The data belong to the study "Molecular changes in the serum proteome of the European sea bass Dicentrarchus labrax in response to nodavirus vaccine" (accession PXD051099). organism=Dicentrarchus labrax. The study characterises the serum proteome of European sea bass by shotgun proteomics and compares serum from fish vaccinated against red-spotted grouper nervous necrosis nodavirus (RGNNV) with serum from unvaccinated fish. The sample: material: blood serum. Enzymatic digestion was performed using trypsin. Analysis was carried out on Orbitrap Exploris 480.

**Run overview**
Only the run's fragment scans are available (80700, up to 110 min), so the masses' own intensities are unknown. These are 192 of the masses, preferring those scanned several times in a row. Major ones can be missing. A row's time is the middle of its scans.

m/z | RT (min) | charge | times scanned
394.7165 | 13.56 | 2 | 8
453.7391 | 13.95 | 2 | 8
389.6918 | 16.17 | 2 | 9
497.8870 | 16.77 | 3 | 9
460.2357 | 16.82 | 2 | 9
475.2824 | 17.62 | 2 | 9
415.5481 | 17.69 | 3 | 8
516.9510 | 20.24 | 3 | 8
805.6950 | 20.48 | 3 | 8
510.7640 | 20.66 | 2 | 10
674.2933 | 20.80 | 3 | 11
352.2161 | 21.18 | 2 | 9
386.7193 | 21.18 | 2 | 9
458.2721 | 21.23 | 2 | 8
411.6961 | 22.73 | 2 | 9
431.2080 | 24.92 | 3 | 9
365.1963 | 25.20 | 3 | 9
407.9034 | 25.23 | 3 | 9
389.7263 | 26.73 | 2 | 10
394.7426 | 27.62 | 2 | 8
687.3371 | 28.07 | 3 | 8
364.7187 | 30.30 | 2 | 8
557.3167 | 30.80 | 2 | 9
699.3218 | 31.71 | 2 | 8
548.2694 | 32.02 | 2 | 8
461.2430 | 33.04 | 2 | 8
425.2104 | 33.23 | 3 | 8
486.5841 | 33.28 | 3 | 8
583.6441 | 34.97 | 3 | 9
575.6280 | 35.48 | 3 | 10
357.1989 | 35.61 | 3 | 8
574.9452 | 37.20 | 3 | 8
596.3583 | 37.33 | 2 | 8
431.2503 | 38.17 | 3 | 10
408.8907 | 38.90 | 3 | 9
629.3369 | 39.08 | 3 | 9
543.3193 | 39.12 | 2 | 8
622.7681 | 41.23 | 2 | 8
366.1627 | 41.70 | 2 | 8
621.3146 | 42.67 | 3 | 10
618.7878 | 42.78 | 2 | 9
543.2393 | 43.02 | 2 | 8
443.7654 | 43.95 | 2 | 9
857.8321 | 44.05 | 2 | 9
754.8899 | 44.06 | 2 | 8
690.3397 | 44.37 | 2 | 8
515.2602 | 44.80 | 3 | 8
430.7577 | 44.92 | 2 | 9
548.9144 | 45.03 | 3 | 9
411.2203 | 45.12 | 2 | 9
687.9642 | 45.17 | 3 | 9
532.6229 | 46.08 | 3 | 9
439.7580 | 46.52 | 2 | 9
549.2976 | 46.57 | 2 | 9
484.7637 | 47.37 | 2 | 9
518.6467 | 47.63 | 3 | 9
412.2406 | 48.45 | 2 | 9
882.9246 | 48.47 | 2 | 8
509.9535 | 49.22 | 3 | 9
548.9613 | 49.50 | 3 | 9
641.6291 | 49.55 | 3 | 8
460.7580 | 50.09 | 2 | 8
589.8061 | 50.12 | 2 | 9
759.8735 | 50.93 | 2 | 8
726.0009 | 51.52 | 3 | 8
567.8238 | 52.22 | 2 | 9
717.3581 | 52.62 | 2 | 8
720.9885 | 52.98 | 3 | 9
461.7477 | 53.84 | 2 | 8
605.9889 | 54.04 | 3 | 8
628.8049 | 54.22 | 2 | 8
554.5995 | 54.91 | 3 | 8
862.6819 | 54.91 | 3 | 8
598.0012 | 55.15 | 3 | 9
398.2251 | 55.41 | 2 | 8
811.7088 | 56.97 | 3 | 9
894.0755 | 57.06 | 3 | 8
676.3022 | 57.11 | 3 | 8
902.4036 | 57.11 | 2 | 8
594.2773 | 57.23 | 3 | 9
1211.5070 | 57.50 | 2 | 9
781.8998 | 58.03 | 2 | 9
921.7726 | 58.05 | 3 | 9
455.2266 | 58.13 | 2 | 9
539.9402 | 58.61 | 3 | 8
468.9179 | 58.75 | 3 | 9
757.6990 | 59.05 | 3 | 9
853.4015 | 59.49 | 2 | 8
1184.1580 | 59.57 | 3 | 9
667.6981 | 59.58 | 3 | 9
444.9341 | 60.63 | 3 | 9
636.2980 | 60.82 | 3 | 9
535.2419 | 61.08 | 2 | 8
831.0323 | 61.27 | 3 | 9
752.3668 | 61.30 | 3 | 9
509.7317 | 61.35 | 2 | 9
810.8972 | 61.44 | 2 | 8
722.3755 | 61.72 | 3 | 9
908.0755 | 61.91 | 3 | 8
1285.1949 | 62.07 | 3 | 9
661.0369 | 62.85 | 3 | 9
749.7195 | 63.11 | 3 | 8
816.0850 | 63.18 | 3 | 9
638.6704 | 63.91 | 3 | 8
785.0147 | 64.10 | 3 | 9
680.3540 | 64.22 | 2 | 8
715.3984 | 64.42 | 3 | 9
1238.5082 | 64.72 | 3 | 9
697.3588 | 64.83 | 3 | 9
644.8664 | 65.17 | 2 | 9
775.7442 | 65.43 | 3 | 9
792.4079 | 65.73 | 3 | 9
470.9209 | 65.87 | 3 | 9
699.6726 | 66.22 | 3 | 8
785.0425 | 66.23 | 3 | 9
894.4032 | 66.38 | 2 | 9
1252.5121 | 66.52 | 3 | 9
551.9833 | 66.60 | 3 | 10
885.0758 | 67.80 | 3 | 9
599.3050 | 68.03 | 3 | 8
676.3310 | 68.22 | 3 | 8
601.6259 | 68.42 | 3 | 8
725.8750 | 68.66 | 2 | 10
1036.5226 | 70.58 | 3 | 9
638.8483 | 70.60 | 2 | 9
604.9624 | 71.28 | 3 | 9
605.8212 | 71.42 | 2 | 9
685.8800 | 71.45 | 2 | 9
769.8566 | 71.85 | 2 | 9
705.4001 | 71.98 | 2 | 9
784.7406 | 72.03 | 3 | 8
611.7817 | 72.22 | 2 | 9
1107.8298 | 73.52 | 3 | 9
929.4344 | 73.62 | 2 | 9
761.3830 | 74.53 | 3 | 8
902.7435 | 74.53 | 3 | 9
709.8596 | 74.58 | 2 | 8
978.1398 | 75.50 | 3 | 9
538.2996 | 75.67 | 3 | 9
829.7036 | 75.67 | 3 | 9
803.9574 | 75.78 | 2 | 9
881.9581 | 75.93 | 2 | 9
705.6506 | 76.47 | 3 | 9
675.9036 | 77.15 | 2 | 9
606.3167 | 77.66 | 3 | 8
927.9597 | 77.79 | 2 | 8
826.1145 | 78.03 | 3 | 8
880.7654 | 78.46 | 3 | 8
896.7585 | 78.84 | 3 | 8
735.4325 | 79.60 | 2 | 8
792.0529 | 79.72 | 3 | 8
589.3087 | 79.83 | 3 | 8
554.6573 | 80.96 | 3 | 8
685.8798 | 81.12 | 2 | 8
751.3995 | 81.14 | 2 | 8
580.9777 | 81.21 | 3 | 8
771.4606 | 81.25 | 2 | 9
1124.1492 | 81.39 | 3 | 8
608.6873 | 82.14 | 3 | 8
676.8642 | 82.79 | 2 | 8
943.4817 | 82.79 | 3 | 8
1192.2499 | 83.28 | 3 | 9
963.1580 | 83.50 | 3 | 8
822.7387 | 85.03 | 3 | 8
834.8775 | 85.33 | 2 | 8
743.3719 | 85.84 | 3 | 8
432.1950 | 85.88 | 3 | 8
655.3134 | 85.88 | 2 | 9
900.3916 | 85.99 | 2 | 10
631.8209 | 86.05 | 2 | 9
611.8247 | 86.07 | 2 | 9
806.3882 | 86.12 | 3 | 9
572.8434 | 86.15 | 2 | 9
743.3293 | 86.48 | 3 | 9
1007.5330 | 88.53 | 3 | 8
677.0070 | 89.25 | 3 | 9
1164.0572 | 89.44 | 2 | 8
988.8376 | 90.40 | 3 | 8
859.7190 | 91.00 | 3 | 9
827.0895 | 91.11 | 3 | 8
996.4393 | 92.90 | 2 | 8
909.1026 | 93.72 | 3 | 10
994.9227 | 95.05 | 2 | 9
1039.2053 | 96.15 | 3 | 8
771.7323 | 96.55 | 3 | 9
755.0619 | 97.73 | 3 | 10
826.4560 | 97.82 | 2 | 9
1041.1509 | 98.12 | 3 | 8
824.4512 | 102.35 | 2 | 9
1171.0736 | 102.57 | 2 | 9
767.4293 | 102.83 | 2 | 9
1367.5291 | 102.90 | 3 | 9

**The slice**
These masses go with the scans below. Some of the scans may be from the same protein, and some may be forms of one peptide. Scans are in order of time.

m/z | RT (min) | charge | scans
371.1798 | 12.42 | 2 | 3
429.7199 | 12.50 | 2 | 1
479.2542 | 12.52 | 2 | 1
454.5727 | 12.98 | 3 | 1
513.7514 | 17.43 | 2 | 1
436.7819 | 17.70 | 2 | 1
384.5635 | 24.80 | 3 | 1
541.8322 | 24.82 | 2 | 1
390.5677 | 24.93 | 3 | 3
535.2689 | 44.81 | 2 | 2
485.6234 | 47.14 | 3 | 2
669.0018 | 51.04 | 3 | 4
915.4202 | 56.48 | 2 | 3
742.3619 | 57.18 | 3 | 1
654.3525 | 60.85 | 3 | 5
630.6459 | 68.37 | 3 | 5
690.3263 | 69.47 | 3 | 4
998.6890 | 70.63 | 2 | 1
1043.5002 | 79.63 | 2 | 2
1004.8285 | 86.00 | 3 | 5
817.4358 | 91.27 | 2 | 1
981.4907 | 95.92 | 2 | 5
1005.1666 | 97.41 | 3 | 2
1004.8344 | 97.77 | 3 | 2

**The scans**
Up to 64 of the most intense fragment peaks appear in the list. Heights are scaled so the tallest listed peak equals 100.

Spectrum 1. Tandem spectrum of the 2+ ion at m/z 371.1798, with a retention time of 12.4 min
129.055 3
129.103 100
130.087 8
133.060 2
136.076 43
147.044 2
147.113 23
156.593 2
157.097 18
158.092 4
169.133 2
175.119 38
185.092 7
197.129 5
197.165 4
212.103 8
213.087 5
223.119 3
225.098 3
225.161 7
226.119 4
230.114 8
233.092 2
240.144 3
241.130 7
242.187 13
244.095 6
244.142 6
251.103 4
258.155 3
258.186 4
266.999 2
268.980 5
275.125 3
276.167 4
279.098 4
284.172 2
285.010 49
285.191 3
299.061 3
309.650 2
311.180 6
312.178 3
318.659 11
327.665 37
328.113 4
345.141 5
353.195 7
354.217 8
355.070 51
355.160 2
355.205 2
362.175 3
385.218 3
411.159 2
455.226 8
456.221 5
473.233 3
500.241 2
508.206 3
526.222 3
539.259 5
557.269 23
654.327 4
Labelled peaks: 147.113 y1 +K | 284.172 y2 +H | 500.241 y4 +ES | 557.269 y5 +G | 654.327 y6 +P | 327.665 y6 2+ | 185.092 b2 +SP | 129.103 y1-H2O | 130.087 y1-NH3 | 353.195 y3-H2O | 539.259 y5-H2O | 318.659 y6-H2O 2+ | 157.097 a2 | 362.175 precursor-H2O 2+
Hits:
* SPGESHK (strong)
From: Immunoglobulin heavy variable 10-1 (A0A8P4JYJ8)

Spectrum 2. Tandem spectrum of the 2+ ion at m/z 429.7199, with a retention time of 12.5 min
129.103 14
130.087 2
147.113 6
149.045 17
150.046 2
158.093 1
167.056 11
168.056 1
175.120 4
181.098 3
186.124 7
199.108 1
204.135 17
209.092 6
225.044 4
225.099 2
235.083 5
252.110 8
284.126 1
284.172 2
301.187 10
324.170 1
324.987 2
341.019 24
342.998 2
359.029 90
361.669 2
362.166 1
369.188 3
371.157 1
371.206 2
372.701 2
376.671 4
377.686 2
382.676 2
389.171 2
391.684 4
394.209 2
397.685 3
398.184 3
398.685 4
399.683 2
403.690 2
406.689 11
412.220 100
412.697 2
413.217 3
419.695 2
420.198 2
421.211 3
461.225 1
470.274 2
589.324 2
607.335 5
Labelled peaks: 147.113 y1 +K | 284.172 y2 +H | 371.206 y3 +S | 470.274 y4 +V | 607.335 y5 +H | 372.701 y6 2+ +H | 252.110 b2 +NH | 389.171 b3 +H | 129.103 y1-H2O | 130.087 y1-NH3 | 589.324 y5-H2O | 235.083 b2-NH3 | 371.157 b3-H2O | 421.211 precursor-NH3 2+
Hits:
* NHHVSHK (strong)
From: Transcobalamin-like C-terminal domain-containing protein (tcn2, A0A8C4IJE5)

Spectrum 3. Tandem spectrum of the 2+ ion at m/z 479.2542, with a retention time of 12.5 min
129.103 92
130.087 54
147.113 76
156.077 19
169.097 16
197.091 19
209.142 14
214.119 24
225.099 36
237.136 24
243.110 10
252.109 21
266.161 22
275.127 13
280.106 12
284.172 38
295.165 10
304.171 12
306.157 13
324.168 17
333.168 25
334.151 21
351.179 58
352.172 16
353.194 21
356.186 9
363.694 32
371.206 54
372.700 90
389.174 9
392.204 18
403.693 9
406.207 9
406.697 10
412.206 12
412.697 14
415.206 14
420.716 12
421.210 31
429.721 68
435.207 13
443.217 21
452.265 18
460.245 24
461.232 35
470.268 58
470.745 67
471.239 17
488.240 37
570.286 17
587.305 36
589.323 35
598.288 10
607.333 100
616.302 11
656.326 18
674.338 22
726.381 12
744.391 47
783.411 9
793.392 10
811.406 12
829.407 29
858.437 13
Against scan 2, this peptide measures about 99.07 Da heavier. Recurring here: that scan's y1, y2, y3, y4, y5 and y6 2+. Moved by the same mass: scan 2's b2 to 351.179 (b3 here), b3 to 488.240 (b4 here).
Labelled peaks: 147.113 y1 +K | 284.172 y2 +H | 371.206 y3 +S | 470.268 y4 +V | 607.333 y5 +H | 304.171 y5 2+ | 744.391 y6 +H | 372.700 y6 2+ | 858.437 y7 +N | 429.721 y7 2+ | 214.119 b2 +VN | 351.179 b3 +H | 488.240 b4 +H | 587.305 b5 +V | 674.338 b6 +S | 811.406 b7 +H | 406.207 b7 2+ | 129.103 y1-H2O | 130.087 y1-NH3 | 266.161 y2-H2O | 353.194 y3-H2O | 452.265 y4-H2O | 589.323 y5-H2O | 295.165 y5-H2O 2+ | 726.381 y6-H2O | 363.694 y6-H2O 2+ | 420.716 y7-H2O 2+ | 421.210 y7-NH3 2+ | 197.091 b2-NH3 | 333.168 b3-H2O | 334.151 b3-NH3 | 570.286 b5-NH3 | 656.326 b6-H2O | 793.392 b7-H2O | 460.245 a4 | 470.745 precursor-NH3 2+ | 209.142 int. HV-CO | 225.099 int. SH | 237.136 int. HV | 252.109 int. NH | 275.127 int. HH | 306.157 int. HVS-H2O | 324.168 int. HVS
Hits:
* VNHHVSHK (very strong)
From: Transcobalamin-like C-terminal domain-containing protein (tcn2, A0A8C4IJE5)

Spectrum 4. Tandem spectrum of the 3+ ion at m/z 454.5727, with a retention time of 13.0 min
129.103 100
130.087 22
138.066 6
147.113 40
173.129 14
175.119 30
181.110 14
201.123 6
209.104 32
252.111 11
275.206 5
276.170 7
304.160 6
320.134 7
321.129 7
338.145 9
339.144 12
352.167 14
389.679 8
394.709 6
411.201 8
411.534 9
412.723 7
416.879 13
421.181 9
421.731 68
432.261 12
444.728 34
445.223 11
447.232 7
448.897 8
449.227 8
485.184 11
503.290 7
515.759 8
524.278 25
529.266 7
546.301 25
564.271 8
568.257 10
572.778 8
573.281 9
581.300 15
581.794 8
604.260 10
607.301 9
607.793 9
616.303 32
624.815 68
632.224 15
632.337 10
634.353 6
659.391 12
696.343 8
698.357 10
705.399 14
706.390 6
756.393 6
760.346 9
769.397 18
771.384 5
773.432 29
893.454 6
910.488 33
Labelled peaks: 175.119 y1 +R | 304.160 y2 +E | 432.261 y3 +K | 546.301 y4 +N | 659.391 y5 +L | 773.432 y6 +N | 910.488 y7 +H | 524.278 y8 2+ +H | 581.300 y9 2+ +N | 624.815 y10 2+ +S | 416.879 y10 3+ | 201.123 b2 +LS | 352.167 b6 2+ | 529.266 y4-NH3 | 756.393 y6-NH3 | 893.454 y7-NH3 | 447.232 y7-NH3 2+ | 515.759 y8-NH3 2+ | 572.778 y9-NH3 2+ | 616.303 y10-NH3 2+ | 173.129 a2 | 448.897 precursor-NH3 3+ | 321.129 int. SNH-H2O | 339.144 int. SNH | 449.227 precursor-NH3 3+ isotope | 573.281 y9-NH3 2+ isotope
Hits:
* LSNHHNLNKER (very strong)
From: Transcobalamin-like C-terminal domain-containing protein (tcn2, A0A8C4IJE5)
Likely co-fragmented peptide: HAEM[Oxidation]FKK, charge 2, m/z 453.73; its peaks: 147.113 y1 | 209.104 b2 | 275.206 y2 | 338.145 b3 | 485.184 b4 | 698.357 y5 | 760.346 b6 | 769.397 y6

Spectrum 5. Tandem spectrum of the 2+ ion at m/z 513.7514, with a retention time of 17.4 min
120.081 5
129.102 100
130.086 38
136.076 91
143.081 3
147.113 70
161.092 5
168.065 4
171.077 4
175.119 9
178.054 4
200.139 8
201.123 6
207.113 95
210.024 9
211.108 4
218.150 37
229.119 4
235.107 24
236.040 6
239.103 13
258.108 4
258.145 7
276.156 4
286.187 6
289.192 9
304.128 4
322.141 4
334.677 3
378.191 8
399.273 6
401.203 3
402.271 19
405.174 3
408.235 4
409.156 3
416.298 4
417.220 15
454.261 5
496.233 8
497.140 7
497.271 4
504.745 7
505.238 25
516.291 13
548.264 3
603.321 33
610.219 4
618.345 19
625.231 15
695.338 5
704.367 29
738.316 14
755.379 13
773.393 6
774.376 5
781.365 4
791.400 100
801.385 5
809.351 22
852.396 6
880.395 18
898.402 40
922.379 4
Labelled peaks: 175.119 y1 +R | 417.220 y3 +QN | 516.291 y4 +V | 603.321 y5 +S | 704.367 y6 +T | 791.400 y7 +S | 235.107 b2 +AY | 322.141 b3 +S | 773.393 y7-H2O | 774.376 y7-NH3 | 304.128 b3-H2O | 405.174 b4-H2O | 207.113 a2 | 504.745 precursor-NH3 2+ | 136.076 imm Y
Hits:
* AYSTSVQNR isolated at M+1 (strong)
From: Immunoglobulin heavy variable 10-1 (A0A8P4JYJ8)

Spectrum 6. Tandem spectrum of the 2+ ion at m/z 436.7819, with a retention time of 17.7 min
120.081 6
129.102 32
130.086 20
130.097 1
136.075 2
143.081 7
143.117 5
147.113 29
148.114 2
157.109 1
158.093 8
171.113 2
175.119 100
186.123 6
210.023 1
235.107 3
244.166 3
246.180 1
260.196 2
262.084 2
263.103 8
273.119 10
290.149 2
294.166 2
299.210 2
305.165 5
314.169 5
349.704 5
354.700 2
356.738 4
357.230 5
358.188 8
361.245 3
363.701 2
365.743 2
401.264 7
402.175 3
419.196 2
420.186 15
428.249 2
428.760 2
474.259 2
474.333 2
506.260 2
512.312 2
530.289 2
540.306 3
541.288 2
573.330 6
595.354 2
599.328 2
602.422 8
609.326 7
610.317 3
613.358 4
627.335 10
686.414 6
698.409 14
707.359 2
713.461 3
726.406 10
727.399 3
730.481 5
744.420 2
Labelled peaks: 147.113 y1 +K | 260.196 y2 +I | 361.245 y3 +T | 474.333 y4 +I | 602.422 y5 +K | 730.481 y6 +Q | 365.743 y6 2+ | 401.264 y7 2+ +A | 143.081 b2 +AA | 129.102 y1-H2O | 130.086 y1-NH3 | 713.461 y6-NH3 | 356.738 y6-H2O 2+ | 357.230 y6-NH3 2+ | 595.354 b6-H2O | 148.114 y1 isotope
Hits:
* AAQKITIK (very strong)
From: Transcobalamin-like C-terminal domain-containing protein (tcn2, A0A8C4IJE5)

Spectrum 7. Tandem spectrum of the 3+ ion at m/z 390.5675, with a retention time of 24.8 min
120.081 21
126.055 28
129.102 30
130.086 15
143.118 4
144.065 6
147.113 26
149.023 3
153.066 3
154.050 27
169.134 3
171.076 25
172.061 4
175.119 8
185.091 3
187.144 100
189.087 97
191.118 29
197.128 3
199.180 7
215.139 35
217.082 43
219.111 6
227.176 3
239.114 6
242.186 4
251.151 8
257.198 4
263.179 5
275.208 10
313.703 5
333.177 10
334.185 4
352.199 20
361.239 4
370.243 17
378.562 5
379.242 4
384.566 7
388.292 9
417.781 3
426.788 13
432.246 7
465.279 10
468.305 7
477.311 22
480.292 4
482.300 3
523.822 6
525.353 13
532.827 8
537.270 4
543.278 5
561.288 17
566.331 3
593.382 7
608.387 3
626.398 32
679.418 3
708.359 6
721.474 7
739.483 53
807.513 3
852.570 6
Labelled peaks: 147.113 y1 +K | 275.208 y2 +K | 388.292 y3 +L | 525.353 y4 +H | 263.179 y4 2+ | 626.398 y5 +T | 313.703 y5 2+ | 739.483 y6 +L | 370.243 y6 2+ | 852.570 y7 +L | 426.788 y7 2+ | 477.311 y8 2+ +T | 217.082 b2 +SE | 129.102 y1-H2O | 130.086 y1-NH3 | 257.198 y2-H2O | 608.387 y5-H2O | 721.474 y6-H2O | 361.239 y6-H2O 2+ | 417.781 y7-H2O 2+ | 468.305 y8-H2O 2+ | 532.827 y9-H2O 2+ | 189.087 a2 | 384.566 precursor-H2O 3+ | 187.144 int. TL-CO | 197.128 int. TL-H2O | 199.180 int. LL-CO | 215.139 int. TL | 227.176 int. LL | 239.114 int. TH | 242.186 int. LK | 251.151 int. HL | 334.185 int. LTH-H2O | 352.199 int. LTH | 465.279 int. LLTH | 480.292 int. THLK
Hits:
* SETLLTHLKK (very strong)
From: Transcobalamin-like C-terminal domain-containing protein (tcn2, A0A8C4IJE5)

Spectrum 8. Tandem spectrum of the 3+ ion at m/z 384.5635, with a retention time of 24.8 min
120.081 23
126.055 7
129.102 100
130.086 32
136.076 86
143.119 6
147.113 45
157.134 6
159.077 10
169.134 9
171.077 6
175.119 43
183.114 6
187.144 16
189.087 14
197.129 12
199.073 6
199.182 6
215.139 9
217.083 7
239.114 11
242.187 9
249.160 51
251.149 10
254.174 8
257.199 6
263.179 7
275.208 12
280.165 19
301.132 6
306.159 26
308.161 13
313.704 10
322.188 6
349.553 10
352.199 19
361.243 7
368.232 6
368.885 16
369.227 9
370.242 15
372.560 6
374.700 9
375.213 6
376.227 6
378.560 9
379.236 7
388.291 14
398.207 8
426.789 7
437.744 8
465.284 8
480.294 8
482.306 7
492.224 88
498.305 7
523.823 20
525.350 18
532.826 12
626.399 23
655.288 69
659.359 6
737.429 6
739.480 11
Relative to scan 7, the neutral mass is about 18.01 Da lighter. Recurring here: that scan's y3, y4, y4 2+, y5, y5 2+, y6, y6 2+ and y7 2+.
Labelled peaks: 147.113 y1 +K | 275.208 y2 +K | 388.291 y3 +L | 525.350 y4 +H | 263.179 y4 2+ | 626.399 y5 +T | 313.704 y5 2+ | 739.480 y6 +L | 370.242 y6 2+ | 426.789 y7 2+ +L | 532.826 y9 2+ +ET[Dehydrated] | 217.083 b2 +SE | 129.102 y1-H2O | 130.086 y1-NH3 | 257.199 y2-H2O | 361.243 y6-H2O 2+ | 523.823 y9-H2O 2+ | 199.073 b2-H2O | 189.087 a2 | 378.560 precursor-H2O 3+ | 352.199 int. LTH | 465.284 int. LLTH | 480.294 int. THLK
Hits:
* SET[Dehydrated]LLTHLKK (moderate)
* SE[Dehydrated]TLLTHLKK (very weak)
These differ only in where the modification sits.
From: Transcobalamin-like C-terminal domain-containing protein (tcn2, A0A8C4IJE5)

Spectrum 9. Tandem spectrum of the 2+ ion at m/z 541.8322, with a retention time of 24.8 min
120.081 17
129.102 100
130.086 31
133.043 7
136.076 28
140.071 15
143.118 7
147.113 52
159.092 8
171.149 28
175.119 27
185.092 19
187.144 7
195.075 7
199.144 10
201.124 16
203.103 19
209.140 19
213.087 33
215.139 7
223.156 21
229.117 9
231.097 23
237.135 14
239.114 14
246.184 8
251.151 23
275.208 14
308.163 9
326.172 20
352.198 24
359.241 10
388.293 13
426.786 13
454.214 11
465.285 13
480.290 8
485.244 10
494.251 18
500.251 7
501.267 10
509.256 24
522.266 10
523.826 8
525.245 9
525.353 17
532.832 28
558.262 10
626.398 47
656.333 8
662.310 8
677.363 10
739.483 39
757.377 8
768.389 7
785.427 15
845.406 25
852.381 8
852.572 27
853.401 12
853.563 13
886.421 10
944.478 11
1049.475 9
Against scan 7, the neutral mass is about 87.03 Da lighter. Shared peaks include that scan's y1, y2, y3, y4, y5, y6, y7 and y7 2+.
Labelled peaks: 147.113 y1 +K | 275.208 y2 +K | 388.293 y3 +L | 525.353 y4 +H | 626.398 y5 +T | 739.483 y6 +L | 852.572 y7 +L | 426.786 y7 2+ | 231.097 b2 +ET | 129.102 y1-H2O | 130.086 y1-NH3 | 213.087 b2-H2O | 326.172 b3-H2O | 677.363 b6-H2O | 203.103 a2 | 532.832 precursor-H2O 2+ | 352.198 int. LTH | 465.285 int. LLTH | 480.290 int. THLK
Hits:
* ETLLTHLKK (very strong)
From: Transcobalamin-like C-terminal domain-containing protein (tcn2, A0A8C4IJE5)

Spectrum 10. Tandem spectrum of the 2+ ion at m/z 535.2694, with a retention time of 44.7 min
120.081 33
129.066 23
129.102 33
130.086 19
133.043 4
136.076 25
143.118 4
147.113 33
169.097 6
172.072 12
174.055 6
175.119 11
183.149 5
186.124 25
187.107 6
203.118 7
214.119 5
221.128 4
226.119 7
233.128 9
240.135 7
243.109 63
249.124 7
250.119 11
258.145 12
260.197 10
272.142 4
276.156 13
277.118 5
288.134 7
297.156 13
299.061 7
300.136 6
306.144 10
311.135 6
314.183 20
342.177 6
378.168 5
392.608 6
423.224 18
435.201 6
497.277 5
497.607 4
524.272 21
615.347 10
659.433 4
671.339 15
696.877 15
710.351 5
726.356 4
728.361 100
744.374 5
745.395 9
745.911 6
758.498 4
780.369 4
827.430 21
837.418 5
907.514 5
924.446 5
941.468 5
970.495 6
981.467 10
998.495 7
Labelled peaks: 147.113 y1 +K | 276.156 y2 +E | 423.224 y3 +F | 524.272 y4 +T | 671.339 y5 +F | 728.361 y6 +G | 827.430 y7 +V | 941.468 y8 +N | 998.495 y9 +G | 129.066 b2 +AG | 243.109 b3 +N | 342.177 b4 +V | 129.102 y1-H2O | 130.086 y1-NH3 | 258.145 y2-H2O | 710.351 y6-H2O | 924.446 y8-NH3 | 981.467 y9-NH3 | 314.183 a4 | 172.072 int. GN | 186.124 int. NV-CO | 214.119 int. NV | 221.128 int. FT-CO | 249.124 int. FT | 277.118 int. FE | 288.134 int. GFT-H2O | 306.144 int. GFT | 378.168 int. TFE | 120.081 imm F
Hits:
* AGNVGFTFEK (very strong)
From: Transcobalamin-like C-terminal domain-containing protein (tcn2, A0A8C4IJE5)

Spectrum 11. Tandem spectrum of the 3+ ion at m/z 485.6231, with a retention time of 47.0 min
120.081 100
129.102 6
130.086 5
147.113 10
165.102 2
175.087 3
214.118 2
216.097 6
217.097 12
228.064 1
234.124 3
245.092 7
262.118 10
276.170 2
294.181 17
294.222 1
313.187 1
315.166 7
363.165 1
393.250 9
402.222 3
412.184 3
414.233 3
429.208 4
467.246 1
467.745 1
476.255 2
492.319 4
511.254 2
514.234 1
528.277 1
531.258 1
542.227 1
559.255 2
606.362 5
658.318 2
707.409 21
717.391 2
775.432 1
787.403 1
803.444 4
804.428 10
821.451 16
Labelled peaks: no assignments
Hits: no reliable match
Part of the spectrum fits: FNTNVVFK, charge 2, m/z 484.76; its peaks: 147.113 y1 | 262.118 b2 | 294.181 y2 | 363.165 b3 | 393.250 y3 | 492.319 y4 | 606.362 y5 | 707.409 y6 | 821.451 y7

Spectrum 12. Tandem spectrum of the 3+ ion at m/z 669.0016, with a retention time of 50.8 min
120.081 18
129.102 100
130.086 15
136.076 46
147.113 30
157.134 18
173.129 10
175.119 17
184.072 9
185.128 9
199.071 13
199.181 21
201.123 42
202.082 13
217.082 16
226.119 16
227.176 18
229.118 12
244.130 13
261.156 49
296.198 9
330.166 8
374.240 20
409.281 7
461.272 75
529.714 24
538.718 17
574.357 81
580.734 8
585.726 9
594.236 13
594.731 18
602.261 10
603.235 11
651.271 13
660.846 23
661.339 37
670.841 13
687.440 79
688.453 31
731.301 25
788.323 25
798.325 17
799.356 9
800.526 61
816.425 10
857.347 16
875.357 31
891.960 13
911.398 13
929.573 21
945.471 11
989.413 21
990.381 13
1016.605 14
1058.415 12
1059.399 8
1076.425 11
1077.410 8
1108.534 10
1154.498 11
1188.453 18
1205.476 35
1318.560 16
Labelled peaks: 147.113 y1 +K | 261.156 y2 +N | 374.240 y3 +L | 461.272 y4 +S | 574.357 y5 +L | 687.440 y6 +L | 800.526 y7 +L | 929.573 y8 +E | 1016.605 y9 +S | 602.261 b5 | 731.301 b6 +E | 788.323 b7 +G | 875.357 b8 +S | 1076.425 b10 +NS | 538.718 b10 2+ | 1205.476 b11 +E | 1318.560 b12 +L | 129.102 y1-H2O | 130.086 y1-NH3 | 244.130 y2-NH3 | 857.347 b8-H2O | 1058.415 b10-H2O | 1059.399 b10-NH3 | 529.714 b10-H2O 2+ | 1188.453 b11-NH3 | 594.236 b11-H2O 2+ | 594.731 b11-NH3 2+ | 651.271 b12-NH3 2+ | 173.129 int. LS-CO | 184.072 int. SN-H2O | 199.071 int. DT-H2O | 199.181 int. LL-CO | 201.123 int. LS | 202.082 int. SN | 217.082 int. DT | 227.176 int. LL | 330.166 int. SEL
Hits:
* KPC[Carbamidomethyl]DTEGSNSELLLSLNK (very strong)
From: Transcobalamin-like C-terminal domain-containing protein (tcn2, A0A8C4IJE5)

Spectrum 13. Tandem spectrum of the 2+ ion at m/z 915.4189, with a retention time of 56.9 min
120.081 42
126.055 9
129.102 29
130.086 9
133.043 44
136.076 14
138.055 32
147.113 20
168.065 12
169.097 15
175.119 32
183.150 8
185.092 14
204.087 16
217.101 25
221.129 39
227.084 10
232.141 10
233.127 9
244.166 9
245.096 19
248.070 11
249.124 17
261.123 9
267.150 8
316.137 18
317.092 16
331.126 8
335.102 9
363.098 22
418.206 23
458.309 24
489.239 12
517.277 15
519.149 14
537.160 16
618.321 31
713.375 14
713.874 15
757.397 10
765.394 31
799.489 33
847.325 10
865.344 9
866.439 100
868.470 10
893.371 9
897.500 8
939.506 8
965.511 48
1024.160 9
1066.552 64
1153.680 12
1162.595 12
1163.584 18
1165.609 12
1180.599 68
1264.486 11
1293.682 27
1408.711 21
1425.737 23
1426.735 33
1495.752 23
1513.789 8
Labelled peaks: 175.119 y1 +R | 418.206 y3 +NE | 517.277 y4 +V | 618.321 y5 +T | 765.394 y6 +F | 866.439 y7 +T | 965.511 y8 +V | 1066.552 y9 +T | 1180.599 y10 +N | 1293.682 y11 +L | 1408.711 y12 +D | 1495.752 y13 +S | 335.102 b3 +SSC[Carbamidomethyl] | 537.160 b5 +SD | 865.344 b8 +LNT | 1162.595 y10-H2O | 1163.584 y10-NH3 | 317.092 b3-H2O | 519.149 b5-H2O | 847.325 b8-H2O | 221.129 int. TF-CO | 248.070 int. SC[Carbamidomethyl] | 249.124 int. TF | 363.098 int. C[Carbamidomethyl]SD | 120.081 imm F | 133.043 imm C(cam)
Hits:
* SSC[Carbamidomethyl]SDLNTVTFTVNER (very strong)
From: Transcobalamin-like C-terminal domain-containing protein (tcn2, A0A8C4IJE5)

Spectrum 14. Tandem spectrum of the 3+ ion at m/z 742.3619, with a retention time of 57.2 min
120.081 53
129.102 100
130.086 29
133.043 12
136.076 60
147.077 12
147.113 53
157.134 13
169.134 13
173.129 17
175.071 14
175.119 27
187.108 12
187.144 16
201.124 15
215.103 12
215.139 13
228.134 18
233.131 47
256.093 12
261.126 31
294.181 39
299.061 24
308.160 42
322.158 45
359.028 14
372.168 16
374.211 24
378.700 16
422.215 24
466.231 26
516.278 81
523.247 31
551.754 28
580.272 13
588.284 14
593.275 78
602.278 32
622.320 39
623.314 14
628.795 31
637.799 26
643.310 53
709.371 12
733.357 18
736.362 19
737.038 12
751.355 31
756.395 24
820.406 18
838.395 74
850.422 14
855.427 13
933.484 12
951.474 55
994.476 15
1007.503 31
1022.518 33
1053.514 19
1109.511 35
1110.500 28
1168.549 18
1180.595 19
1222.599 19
Labelled peaks: 147.113 y1 +K | 294.181 y2 +F | 466.231 y4 +GD | 622.320 y6 +GV | 751.355 y7 +E | 838.395 y8 +S | 951.474 y9 +L | 1022.518 y10 +A | 1180.595 y12 +GT | 643.310 b4 | 322.158 b4 2+ | 756.395 b5 +L | 378.700 b5 2+ | 422.215 b6 2+ +S | 523.247 b8 2+ +SD | 551.754 b9 2+ +G | 602.278 b10 2+ +T | 637.799 b11 2+ +A | 129.102 y1-H2O | 130.086 y1-NH3 | 733.357 y7-H2O | 593.275 b10-H2O 2+ | 628.795 b11-H2O 2+ | 736.362 precursor-H2O 3+ | 147.077 int. SS-CO | 173.129 int. LS-CO | 175.071 int. SS | 201.124 int. LS | 120.081 imm F | 136.076 imm Y
Hits:
* RYWHLSSDGTALSEGVGDFK (very strong)
From: Transcobalamin-like C-terminal domain-containing protein (tcn2, A0A8C4IJE5)

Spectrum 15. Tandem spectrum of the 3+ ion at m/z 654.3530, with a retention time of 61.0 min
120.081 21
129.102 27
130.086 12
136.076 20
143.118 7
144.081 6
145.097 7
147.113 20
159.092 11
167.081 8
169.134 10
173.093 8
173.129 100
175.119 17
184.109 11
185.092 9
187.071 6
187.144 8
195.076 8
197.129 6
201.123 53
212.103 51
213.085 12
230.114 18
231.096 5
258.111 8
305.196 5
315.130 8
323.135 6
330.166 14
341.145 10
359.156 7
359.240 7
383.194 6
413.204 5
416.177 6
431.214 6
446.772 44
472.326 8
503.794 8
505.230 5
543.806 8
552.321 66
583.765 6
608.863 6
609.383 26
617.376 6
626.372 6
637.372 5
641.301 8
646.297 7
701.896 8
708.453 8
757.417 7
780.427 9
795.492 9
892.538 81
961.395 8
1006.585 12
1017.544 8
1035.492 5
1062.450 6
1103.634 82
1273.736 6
Labelled peaks: 175.119 y1 +R | 359.240 y3 +AL | 472.326 y4 +L | 609.383 y5 +H | 305.196 y5 2+ | 708.453 y6 +V | 892.538 y8 +PS | 446.772 y8 2+ | 1006.585 y9 +N | 503.794 y9 2+ | 1103.634 y10 +P | 552.321 y10 2+ | 608.863 y11 2+ +L | 1273.736 y12 +G | 637.372 y12 2+ | 701.896 y13 2+ +E | 201.123 b2 +SL | 330.166 b3 +E | 431.214 b4 +T | 543.806 y10-NH3 2+ | 757.417 y14-NH3 2+ | 413.204 b4-H2O | 173.129 a2 | 167.081 int. PS-H2O | 184.109 int. PN-CO | 185.092 int. PS | 187.071 int. EG | 212.103 int. PN | 213.085 int. ET-H2O | 230.114 int. TQ | 231.096 int. ET | 258.111 int. QE | 315.130 int. QEG | 341.145 int. ETQ-H2O | 359.156 int. ETQ | 416.177 int. TQEG
Hits:
* SLETQEGLPNPSVHLALR (very strong)
From: Transcobalamin-like C-terminal domain-containing protein (tcn2, A0A8C4IJE5)

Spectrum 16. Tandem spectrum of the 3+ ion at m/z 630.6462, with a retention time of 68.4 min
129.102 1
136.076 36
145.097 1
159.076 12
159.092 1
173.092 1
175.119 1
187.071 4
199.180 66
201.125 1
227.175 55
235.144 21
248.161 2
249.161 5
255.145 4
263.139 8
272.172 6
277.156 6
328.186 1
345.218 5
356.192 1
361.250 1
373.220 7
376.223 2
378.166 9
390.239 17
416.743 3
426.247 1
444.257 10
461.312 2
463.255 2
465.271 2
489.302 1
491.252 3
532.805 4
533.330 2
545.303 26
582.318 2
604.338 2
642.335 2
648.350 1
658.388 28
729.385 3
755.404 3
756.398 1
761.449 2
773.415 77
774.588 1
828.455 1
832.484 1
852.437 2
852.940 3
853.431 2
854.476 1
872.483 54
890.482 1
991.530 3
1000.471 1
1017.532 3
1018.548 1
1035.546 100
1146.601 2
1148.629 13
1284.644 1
Labelled peaks: 248.161 y2 +TK | 361.250 y3 +L | 533.330 y5 +TA | 648.350 y6 +D | 761.449 y7 +L | 890.482 y8 +E | 1146.601 y11 +NAA | 642.335 y12 2+ +H | 852.437 y16 2+ | 187.071 b2 +DA | 129.102 y1-H2O | 872.483 y8-H2O | 159.076 a2 | 136.076 imm Y | 852.940 y16 2+ isotope
Hits:
* DAGSYLHNAAELDTALTK (very strong)
From: Transcobalamin-like C-terminal domain-containing protein (tcn2, A0A8C4IJE5)
Likely co-fragmented peptide: ILYVDLTATPR, charge 2, m/z 631.36; its peaks: 175.119 y1 | 227.175 b2 | 272.172 y2 | 373.220 y3 | 390.239 b3 | 444.257 y4 | 545.303 y5 | 604.338 b5 | 658.388 y6 | 773.415 y7 | 1035.546 y9 | 1148.629 y10

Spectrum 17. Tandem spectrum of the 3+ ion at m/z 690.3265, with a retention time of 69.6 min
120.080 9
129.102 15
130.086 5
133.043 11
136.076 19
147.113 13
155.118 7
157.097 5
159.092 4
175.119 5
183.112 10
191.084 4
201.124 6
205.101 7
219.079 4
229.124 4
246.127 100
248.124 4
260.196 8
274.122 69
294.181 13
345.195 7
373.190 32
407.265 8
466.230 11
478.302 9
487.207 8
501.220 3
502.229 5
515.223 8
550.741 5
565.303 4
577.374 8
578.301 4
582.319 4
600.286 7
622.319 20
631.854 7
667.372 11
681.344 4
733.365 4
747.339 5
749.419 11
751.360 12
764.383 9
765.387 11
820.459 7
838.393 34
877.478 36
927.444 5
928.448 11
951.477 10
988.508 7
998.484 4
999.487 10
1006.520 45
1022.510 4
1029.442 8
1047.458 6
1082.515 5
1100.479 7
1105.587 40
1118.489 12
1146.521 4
Relative to scan 14, this peptide measures about 156.11 Da lighter. Recurring here: scan 14's y1, y2, y4, y6, y7, y8, y9 and y10. Moved by the same mass: scan 14's b4 to 487.207 (b3 here).
Labelled peaks: 147.113 y1 +K | 294.181 y2 +F | 466.230 y4 +GD | 565.303 y5 +V | 622.319 y6 +G | 751.360 y7 +E | 838.393 y8 +S | 951.477 y9 +L | 1022.510 y10 +A | 487.207 b3 +YWH | 1047.458 b9 | 1118.489 b10 +A | 129.102 y1-H2O | 130.086 y1-NH3 | 1029.442 b9-H2O | 515.223 b9-H2O 2+ | 1100.479 b10-H2O | 550.741 b10-H2O 2+ | 120.080 imm F | 136.076 imm Y | 159.092 imm W
Hits:
* YWHLSSDGTALSEGVGDFK (very strong)
From: Transcobalamin-like C-terminal domain-containing protein (tcn2, A0A8C4IJE5)
Likely co-fragmented peptide: C[Carbamidomethyl]LVEGAGDVAFIK, charge 2, m/z 689.85; its peaks: 260.196 y2 | 274.122 b2 | 373.190 b3 | 407.265 y3 | 478.302 y4 | 502.229 b4 | 577.374 y5 | 749.419 y7 | 820.459 y8 | 877.478 y9 | 1006.520 y10 | 1105.587 y11

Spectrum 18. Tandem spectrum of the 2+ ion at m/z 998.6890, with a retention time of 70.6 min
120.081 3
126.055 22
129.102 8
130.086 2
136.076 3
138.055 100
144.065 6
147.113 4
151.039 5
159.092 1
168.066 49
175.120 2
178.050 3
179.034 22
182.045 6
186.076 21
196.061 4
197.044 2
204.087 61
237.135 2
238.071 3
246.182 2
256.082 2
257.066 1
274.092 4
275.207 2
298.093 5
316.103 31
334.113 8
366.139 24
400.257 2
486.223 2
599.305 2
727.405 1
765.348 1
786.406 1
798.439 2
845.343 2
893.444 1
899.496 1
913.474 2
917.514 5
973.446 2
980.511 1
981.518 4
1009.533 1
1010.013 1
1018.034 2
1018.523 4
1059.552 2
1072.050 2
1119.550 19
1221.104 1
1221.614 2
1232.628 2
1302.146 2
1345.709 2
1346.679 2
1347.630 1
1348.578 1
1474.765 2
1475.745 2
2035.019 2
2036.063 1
Labelled peaks: no assignments
Hits: not identified

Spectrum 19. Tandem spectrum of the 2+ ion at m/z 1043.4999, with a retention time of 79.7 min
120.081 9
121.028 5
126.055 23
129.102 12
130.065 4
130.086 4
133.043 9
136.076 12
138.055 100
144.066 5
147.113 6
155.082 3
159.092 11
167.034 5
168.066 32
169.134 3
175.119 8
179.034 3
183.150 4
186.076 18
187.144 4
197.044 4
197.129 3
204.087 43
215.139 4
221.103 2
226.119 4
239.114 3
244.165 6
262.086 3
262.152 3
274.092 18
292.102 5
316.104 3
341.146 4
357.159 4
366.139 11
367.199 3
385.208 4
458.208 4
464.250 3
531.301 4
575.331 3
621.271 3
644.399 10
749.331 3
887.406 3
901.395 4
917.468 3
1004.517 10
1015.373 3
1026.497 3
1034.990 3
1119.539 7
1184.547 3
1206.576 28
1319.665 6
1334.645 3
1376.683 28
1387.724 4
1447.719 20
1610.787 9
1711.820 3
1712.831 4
Labelled peaks: 175.119 y1 +R | 531.301 y4 +GWI | 644.399 y5 +I | 917.468 y8 +SAD | 1004.517 y9 +S | 1119.539 y10 +D | 1206.576 y11 +S | 1319.665 y12 +I | 1376.683 y13 +G | 1447.719 y14 +A | 1610.787 y15 +Y | 1711.820 y16 +T | 215.139 b2 +LT | 197.129 b2-H2O | 357.159 b3-H2O | 458.208 b4-H2O | 621.271 b5-H2O | 749.331 b7-H2O | 187.144 a2 | 1034.990 precursor-NH3 2+ | 133.043 imm C(cam) | 136.076 imm Y | 159.092 imm W | 1712.831 y16 isotope
Hits:
* LTC[Carbamidomethyl]TYAGISDSSADIGWIR (very strong)
From: Immunoglobulin heavy variable 10-1 (A0A8P4JYJ8)

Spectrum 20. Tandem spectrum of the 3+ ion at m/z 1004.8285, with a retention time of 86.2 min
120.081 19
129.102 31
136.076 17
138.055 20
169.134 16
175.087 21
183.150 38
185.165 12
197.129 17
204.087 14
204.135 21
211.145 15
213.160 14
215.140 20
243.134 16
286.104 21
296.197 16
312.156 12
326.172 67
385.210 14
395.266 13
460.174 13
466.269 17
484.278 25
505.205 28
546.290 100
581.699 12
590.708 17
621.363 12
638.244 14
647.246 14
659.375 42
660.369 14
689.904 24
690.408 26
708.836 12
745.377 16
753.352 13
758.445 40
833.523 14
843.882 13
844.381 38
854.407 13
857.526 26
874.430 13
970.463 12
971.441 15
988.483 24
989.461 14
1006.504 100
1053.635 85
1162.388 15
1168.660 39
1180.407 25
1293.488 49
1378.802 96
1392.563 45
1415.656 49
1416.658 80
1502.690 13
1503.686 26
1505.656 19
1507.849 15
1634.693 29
Labelled peaks: 546.290 y5 | 659.375 y6 +L | 758.445 y7 +V | 1053.635 y10 +PVV | 1168.660 y11 +D | 1378.802 y13 +PI | 689.904 y13 2+ | 1507.849 y14 +E | 505.205 b4 | 1180.407 b10 | 590.708 b10 2+ | 1293.488 b11 +L | 647.246 b11 2+ | 1392.563 b12 +V | 1505.656 b13 +L | 1634.693 b14 +E | 129.102 y1-H2O | 1162.388 b10-H2O | 581.699 b10-H2O 2+ | 638.244 b11-H2O 2+ | 169.134 int. PV-CO | 183.150 int. PI-CO | 185.165 int. LV-CO | 197.129 int. PV | 211.145 int. PI | 213.160 int. LV | 215.140 int. TL | 243.134 int. LE | 296.197 int. PVV | 312.156 int. DPV | 326.172 int. PID | 395.266 int. PVVV | 621.363 int. PIDPVV | 690.408 y13 2+ isotope
Hits:
* SKEC[Carbamidomethyl]DNDDDTLVLEPIDPVVVLPSNTK (strong)
From: Transcobalamin-like C-terminal domain-containing protein (tcn2, A0A8C4IJE5)

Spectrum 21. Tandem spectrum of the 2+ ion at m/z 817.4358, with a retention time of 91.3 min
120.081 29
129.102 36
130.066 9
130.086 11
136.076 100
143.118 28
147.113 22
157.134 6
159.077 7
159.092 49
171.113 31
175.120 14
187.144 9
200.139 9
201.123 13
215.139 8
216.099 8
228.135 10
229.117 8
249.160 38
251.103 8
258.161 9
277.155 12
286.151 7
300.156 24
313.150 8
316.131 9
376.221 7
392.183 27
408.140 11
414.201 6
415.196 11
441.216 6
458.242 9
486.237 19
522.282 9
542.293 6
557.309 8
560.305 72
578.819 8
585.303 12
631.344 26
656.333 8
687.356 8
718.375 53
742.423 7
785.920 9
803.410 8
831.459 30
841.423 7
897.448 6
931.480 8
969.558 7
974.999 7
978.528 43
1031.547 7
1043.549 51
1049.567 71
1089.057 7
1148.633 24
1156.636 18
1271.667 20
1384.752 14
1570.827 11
Labelled peaks: 147.113 y1 +K | 376.221 y4 +GAT | 560.305 y6 +PS | 631.344 y7 +A | 718.375 y8 +S | 831.459 y9 +I | 978.528 y10 +F | 1049.567 y11 +A | 1148.633 y12 +V | 171.113 b2 +GL | 300.156 b3 +E | 486.237 b4 +W | 585.303 b5 +V | 803.410 b7 +AF | 129.102 y1-H2O | 130.086 y1-NH3 | 542.293 y6-H2O | 1031.547 y11-H2O | 143.118 a2 | 458.242 a4 | 557.309 a5 | 159.077 int. SA | 201.123 int. IS | 216.099 int. SGA | 313.150 int. APSG | 316.131 int. EW | 414.201 int. PSGAT | 415.196 int. EWV | 120.081 imm F | 159.092 imm W
Hits:
* GLEWVAFISAPSGATK (very strong)
From: Immunoglobulin heavy variable 10-1 (A0A8P4JYJ8)

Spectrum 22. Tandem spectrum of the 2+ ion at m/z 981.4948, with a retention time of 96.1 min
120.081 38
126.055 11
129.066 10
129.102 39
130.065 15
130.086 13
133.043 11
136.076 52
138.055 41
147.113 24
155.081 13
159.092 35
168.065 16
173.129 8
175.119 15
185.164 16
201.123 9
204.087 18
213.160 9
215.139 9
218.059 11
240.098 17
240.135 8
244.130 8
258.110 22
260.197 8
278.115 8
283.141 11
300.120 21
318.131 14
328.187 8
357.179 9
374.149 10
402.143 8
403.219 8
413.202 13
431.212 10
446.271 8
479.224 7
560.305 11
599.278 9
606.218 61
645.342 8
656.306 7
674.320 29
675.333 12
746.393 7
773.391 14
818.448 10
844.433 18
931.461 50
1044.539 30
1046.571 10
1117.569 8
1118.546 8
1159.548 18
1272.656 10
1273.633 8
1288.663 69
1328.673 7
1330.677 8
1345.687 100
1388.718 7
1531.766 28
Labelled peaks: 175.119 y1 +R | 773.391 y7 | 844.433 y8 +A | 931.461 y9 +S | 1044.539 y10 +L | 1345.687 y13 +GPF | 1531.766 y14 +W | 318.131 b3 +ETS | 431.212 b4 +L | 674.320 b6 +WG | 1118.546 b10 | 1288.663 b12 +AV | 1328.673 y13-NH3 | 300.120 b3-H2O | 413.202 b4-H2O | 599.278 b5-H2O | 656.306 b6-H2O | 403.219 a4 | 155.081 int. GP | 173.129 int. SL-CO | 201.123 int. SL | 240.098 int. EQ-H2O | 258.110 int. EQ | 120.081 imm F | 159.092 imm W
Hits:
* ETSLWGPFLSAVNGEQAR (strong)
From: Transcobalamin-like C-terminal domain-containing protein (tcn2, A0A8C4IJE5)

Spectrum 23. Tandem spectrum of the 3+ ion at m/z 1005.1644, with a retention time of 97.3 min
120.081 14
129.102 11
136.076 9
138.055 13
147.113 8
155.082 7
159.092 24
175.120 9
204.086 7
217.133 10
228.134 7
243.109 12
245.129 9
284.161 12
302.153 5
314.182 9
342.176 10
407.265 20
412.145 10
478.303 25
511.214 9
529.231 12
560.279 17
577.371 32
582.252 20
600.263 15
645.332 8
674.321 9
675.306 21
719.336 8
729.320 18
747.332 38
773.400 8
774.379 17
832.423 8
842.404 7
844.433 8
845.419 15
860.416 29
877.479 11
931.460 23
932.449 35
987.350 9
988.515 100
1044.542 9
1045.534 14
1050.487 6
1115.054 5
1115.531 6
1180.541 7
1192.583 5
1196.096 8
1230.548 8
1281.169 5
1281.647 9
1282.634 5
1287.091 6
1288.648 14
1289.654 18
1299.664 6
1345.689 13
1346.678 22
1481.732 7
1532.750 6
Labelled peaks: 175.120 y1 +R | 560.279 y5 | 675.306 y6 +N[Deamidated] | 774.379 y7 +V | 845.419 y8 +A | 932.449 y9 +S | 1045.534 y10 +L | 1192.583 y11 +F | 1289.654 y12 +P | 645.332 y12 2+ | 1346.678 y13 +G | 1532.750 y14 +W | 243.109 b3 +AGN | 342.176 b4 +V | 1481.732 b14 | 314.182 a4 | 302.153 int. GPF | 120.081 imm F | 159.092 imm W
Hits:
* AGNVGFTFEKETSLWGPFLSAVN[Deamidated]GEQAR (very strong)
From: Transcobalamin-like C-terminal domain-containing protein (tcn2, A0A8C4IJE5)

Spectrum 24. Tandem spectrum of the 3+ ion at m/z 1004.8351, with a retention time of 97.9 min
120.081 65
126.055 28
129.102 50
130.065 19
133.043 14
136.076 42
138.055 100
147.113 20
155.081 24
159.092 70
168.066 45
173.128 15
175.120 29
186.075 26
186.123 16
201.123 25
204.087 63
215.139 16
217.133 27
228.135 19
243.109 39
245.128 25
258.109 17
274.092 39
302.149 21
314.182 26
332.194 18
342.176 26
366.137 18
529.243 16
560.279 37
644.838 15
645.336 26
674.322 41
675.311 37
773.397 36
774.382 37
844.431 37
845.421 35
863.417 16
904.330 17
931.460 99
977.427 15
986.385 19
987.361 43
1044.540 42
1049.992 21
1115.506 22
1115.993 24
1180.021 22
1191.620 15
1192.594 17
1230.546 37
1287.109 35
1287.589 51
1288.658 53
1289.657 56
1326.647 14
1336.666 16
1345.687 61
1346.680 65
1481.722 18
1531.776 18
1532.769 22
Relative to scan 23, this peptide measures about 0.99 Da lighter. The peaks in common include scan 23's b3, b4, b14, y1 and y5. Shifted by that mass: that scan's y6 to 674.322, y7 to 773.397, y8 to 844.431, y9 to 931.460, y10 to 1044.540.
Labelled peaks: 175.120 y1 +R | 560.279 y5 | 674.322 y6 +N | 773.397 y7 +V | 844.431 y8 +A | 931.460 y9 +S | 1044.540 y10 +L | 1191.620 y11 +F | 1288.658 y12 +P | 644.838 y12 2+ | 1345.687 y13 +G | 1531.776 y14 +W | 243.109 b3 +AGN | 342.176 b4 +V | 1481.722 b14 | 529.243 b6-NH3 | 314.182 a4 | 302.149 int. GPF | 120.081 imm F | 159.092 imm W | 1289.657 y12 isotope | 1346.680 y13 isotope | 1532.769 y14 isotope
Hits:
* AGNVGFTFEKETSLWGPFLSAVNGEQAR (strong)
From: Transcobalamin-like C-terminal domain-containing protein (tcn2, A0A8C4IJE5)

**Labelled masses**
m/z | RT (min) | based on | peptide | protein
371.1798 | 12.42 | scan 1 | SPGESHK | Immunoglobulin heavy variable 10-1 (A0A8P4JYJ8)
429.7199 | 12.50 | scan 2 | NHHVSHK | tcn2
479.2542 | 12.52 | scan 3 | VNHHVSHK | tcn2
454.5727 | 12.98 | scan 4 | LSNHHNLNKER | tcn2
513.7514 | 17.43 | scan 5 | AYSTSVQNR isolated at M+1 | Immunoglobulin heavy variable 10-1 (A0A8P4JYJ8)
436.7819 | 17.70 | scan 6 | AAQKITIK | tcn2
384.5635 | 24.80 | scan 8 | SET[Dehydrated]LLTHLKK (site uncertain) | tcn2
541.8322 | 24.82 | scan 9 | ETLLTHLKK | tcn2
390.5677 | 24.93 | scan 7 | SETLLTHLKK | tcn2
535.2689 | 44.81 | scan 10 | AGNVGFTFEK | tcn2
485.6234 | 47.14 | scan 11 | no label | -
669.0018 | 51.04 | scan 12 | KPC[Carbamidomethyl]DTEGSNSELLLSLNK | tcn2
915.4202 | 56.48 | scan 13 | SSC[Carbamidomethyl]SDLNTVTFTVNER | tcn2
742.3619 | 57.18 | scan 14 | RYWHLSSDGTALSEGVGDFK | tcn2
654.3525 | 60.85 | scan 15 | SLETQEGLPNPSVHLALR | tcn2
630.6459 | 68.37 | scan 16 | DAGSYLHNAAELDTALTK | tcn2
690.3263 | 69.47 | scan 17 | YWHLSSDGTALSEGVGDFK | tcn2
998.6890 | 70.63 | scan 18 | no label | -
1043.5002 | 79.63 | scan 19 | LTC[Carbamidomethyl]TYAGISDSSADIGWIR | Immunoglobulin heavy variable 10-1 (A0A8P4JYJ8)
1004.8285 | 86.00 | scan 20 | SKEC[Carbamidomethyl]DNDDDTLVLEPIDPVVVLPSNTK | tcn2
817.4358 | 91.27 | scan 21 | GLEWVAFISAPSGATK | Immunoglobulin heavy variable 10-1 (A0A8P4JYJ8)
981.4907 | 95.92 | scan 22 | ETSLWGPFLSAVNGEQAR | tcn2
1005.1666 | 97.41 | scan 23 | AGNVGFTFEKETSLWGPFLSAVN[Deamidated]GEQAR | tcn2
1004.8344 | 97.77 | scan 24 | AGNVGFTFEKETSLWGPFLSAVNGEQAR | tcn2

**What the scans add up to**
- Scans 1, 5, 19 and 21: 4 peptides of Immunoglobulin heavy variable 10-1 (A0A8P4JYJ8). These scans cover residues 37-62 and 68-92 of its 126 residues.
- Scans 2, 3, 4, 6, 7, 8, 9, 10, 12, 13, 14, 15, 16, 17, 20, 22, 23 and 24: 16 peptides of Transcobalamin-like C-terminal domain-containing protein (tcn2, A0A8C4IJE5). These scans cover residues 17-34, 39-67, 104-129, 165-172, 205-222, 299-325, 361-388, 393-412 and 415-422 of its 426 residues.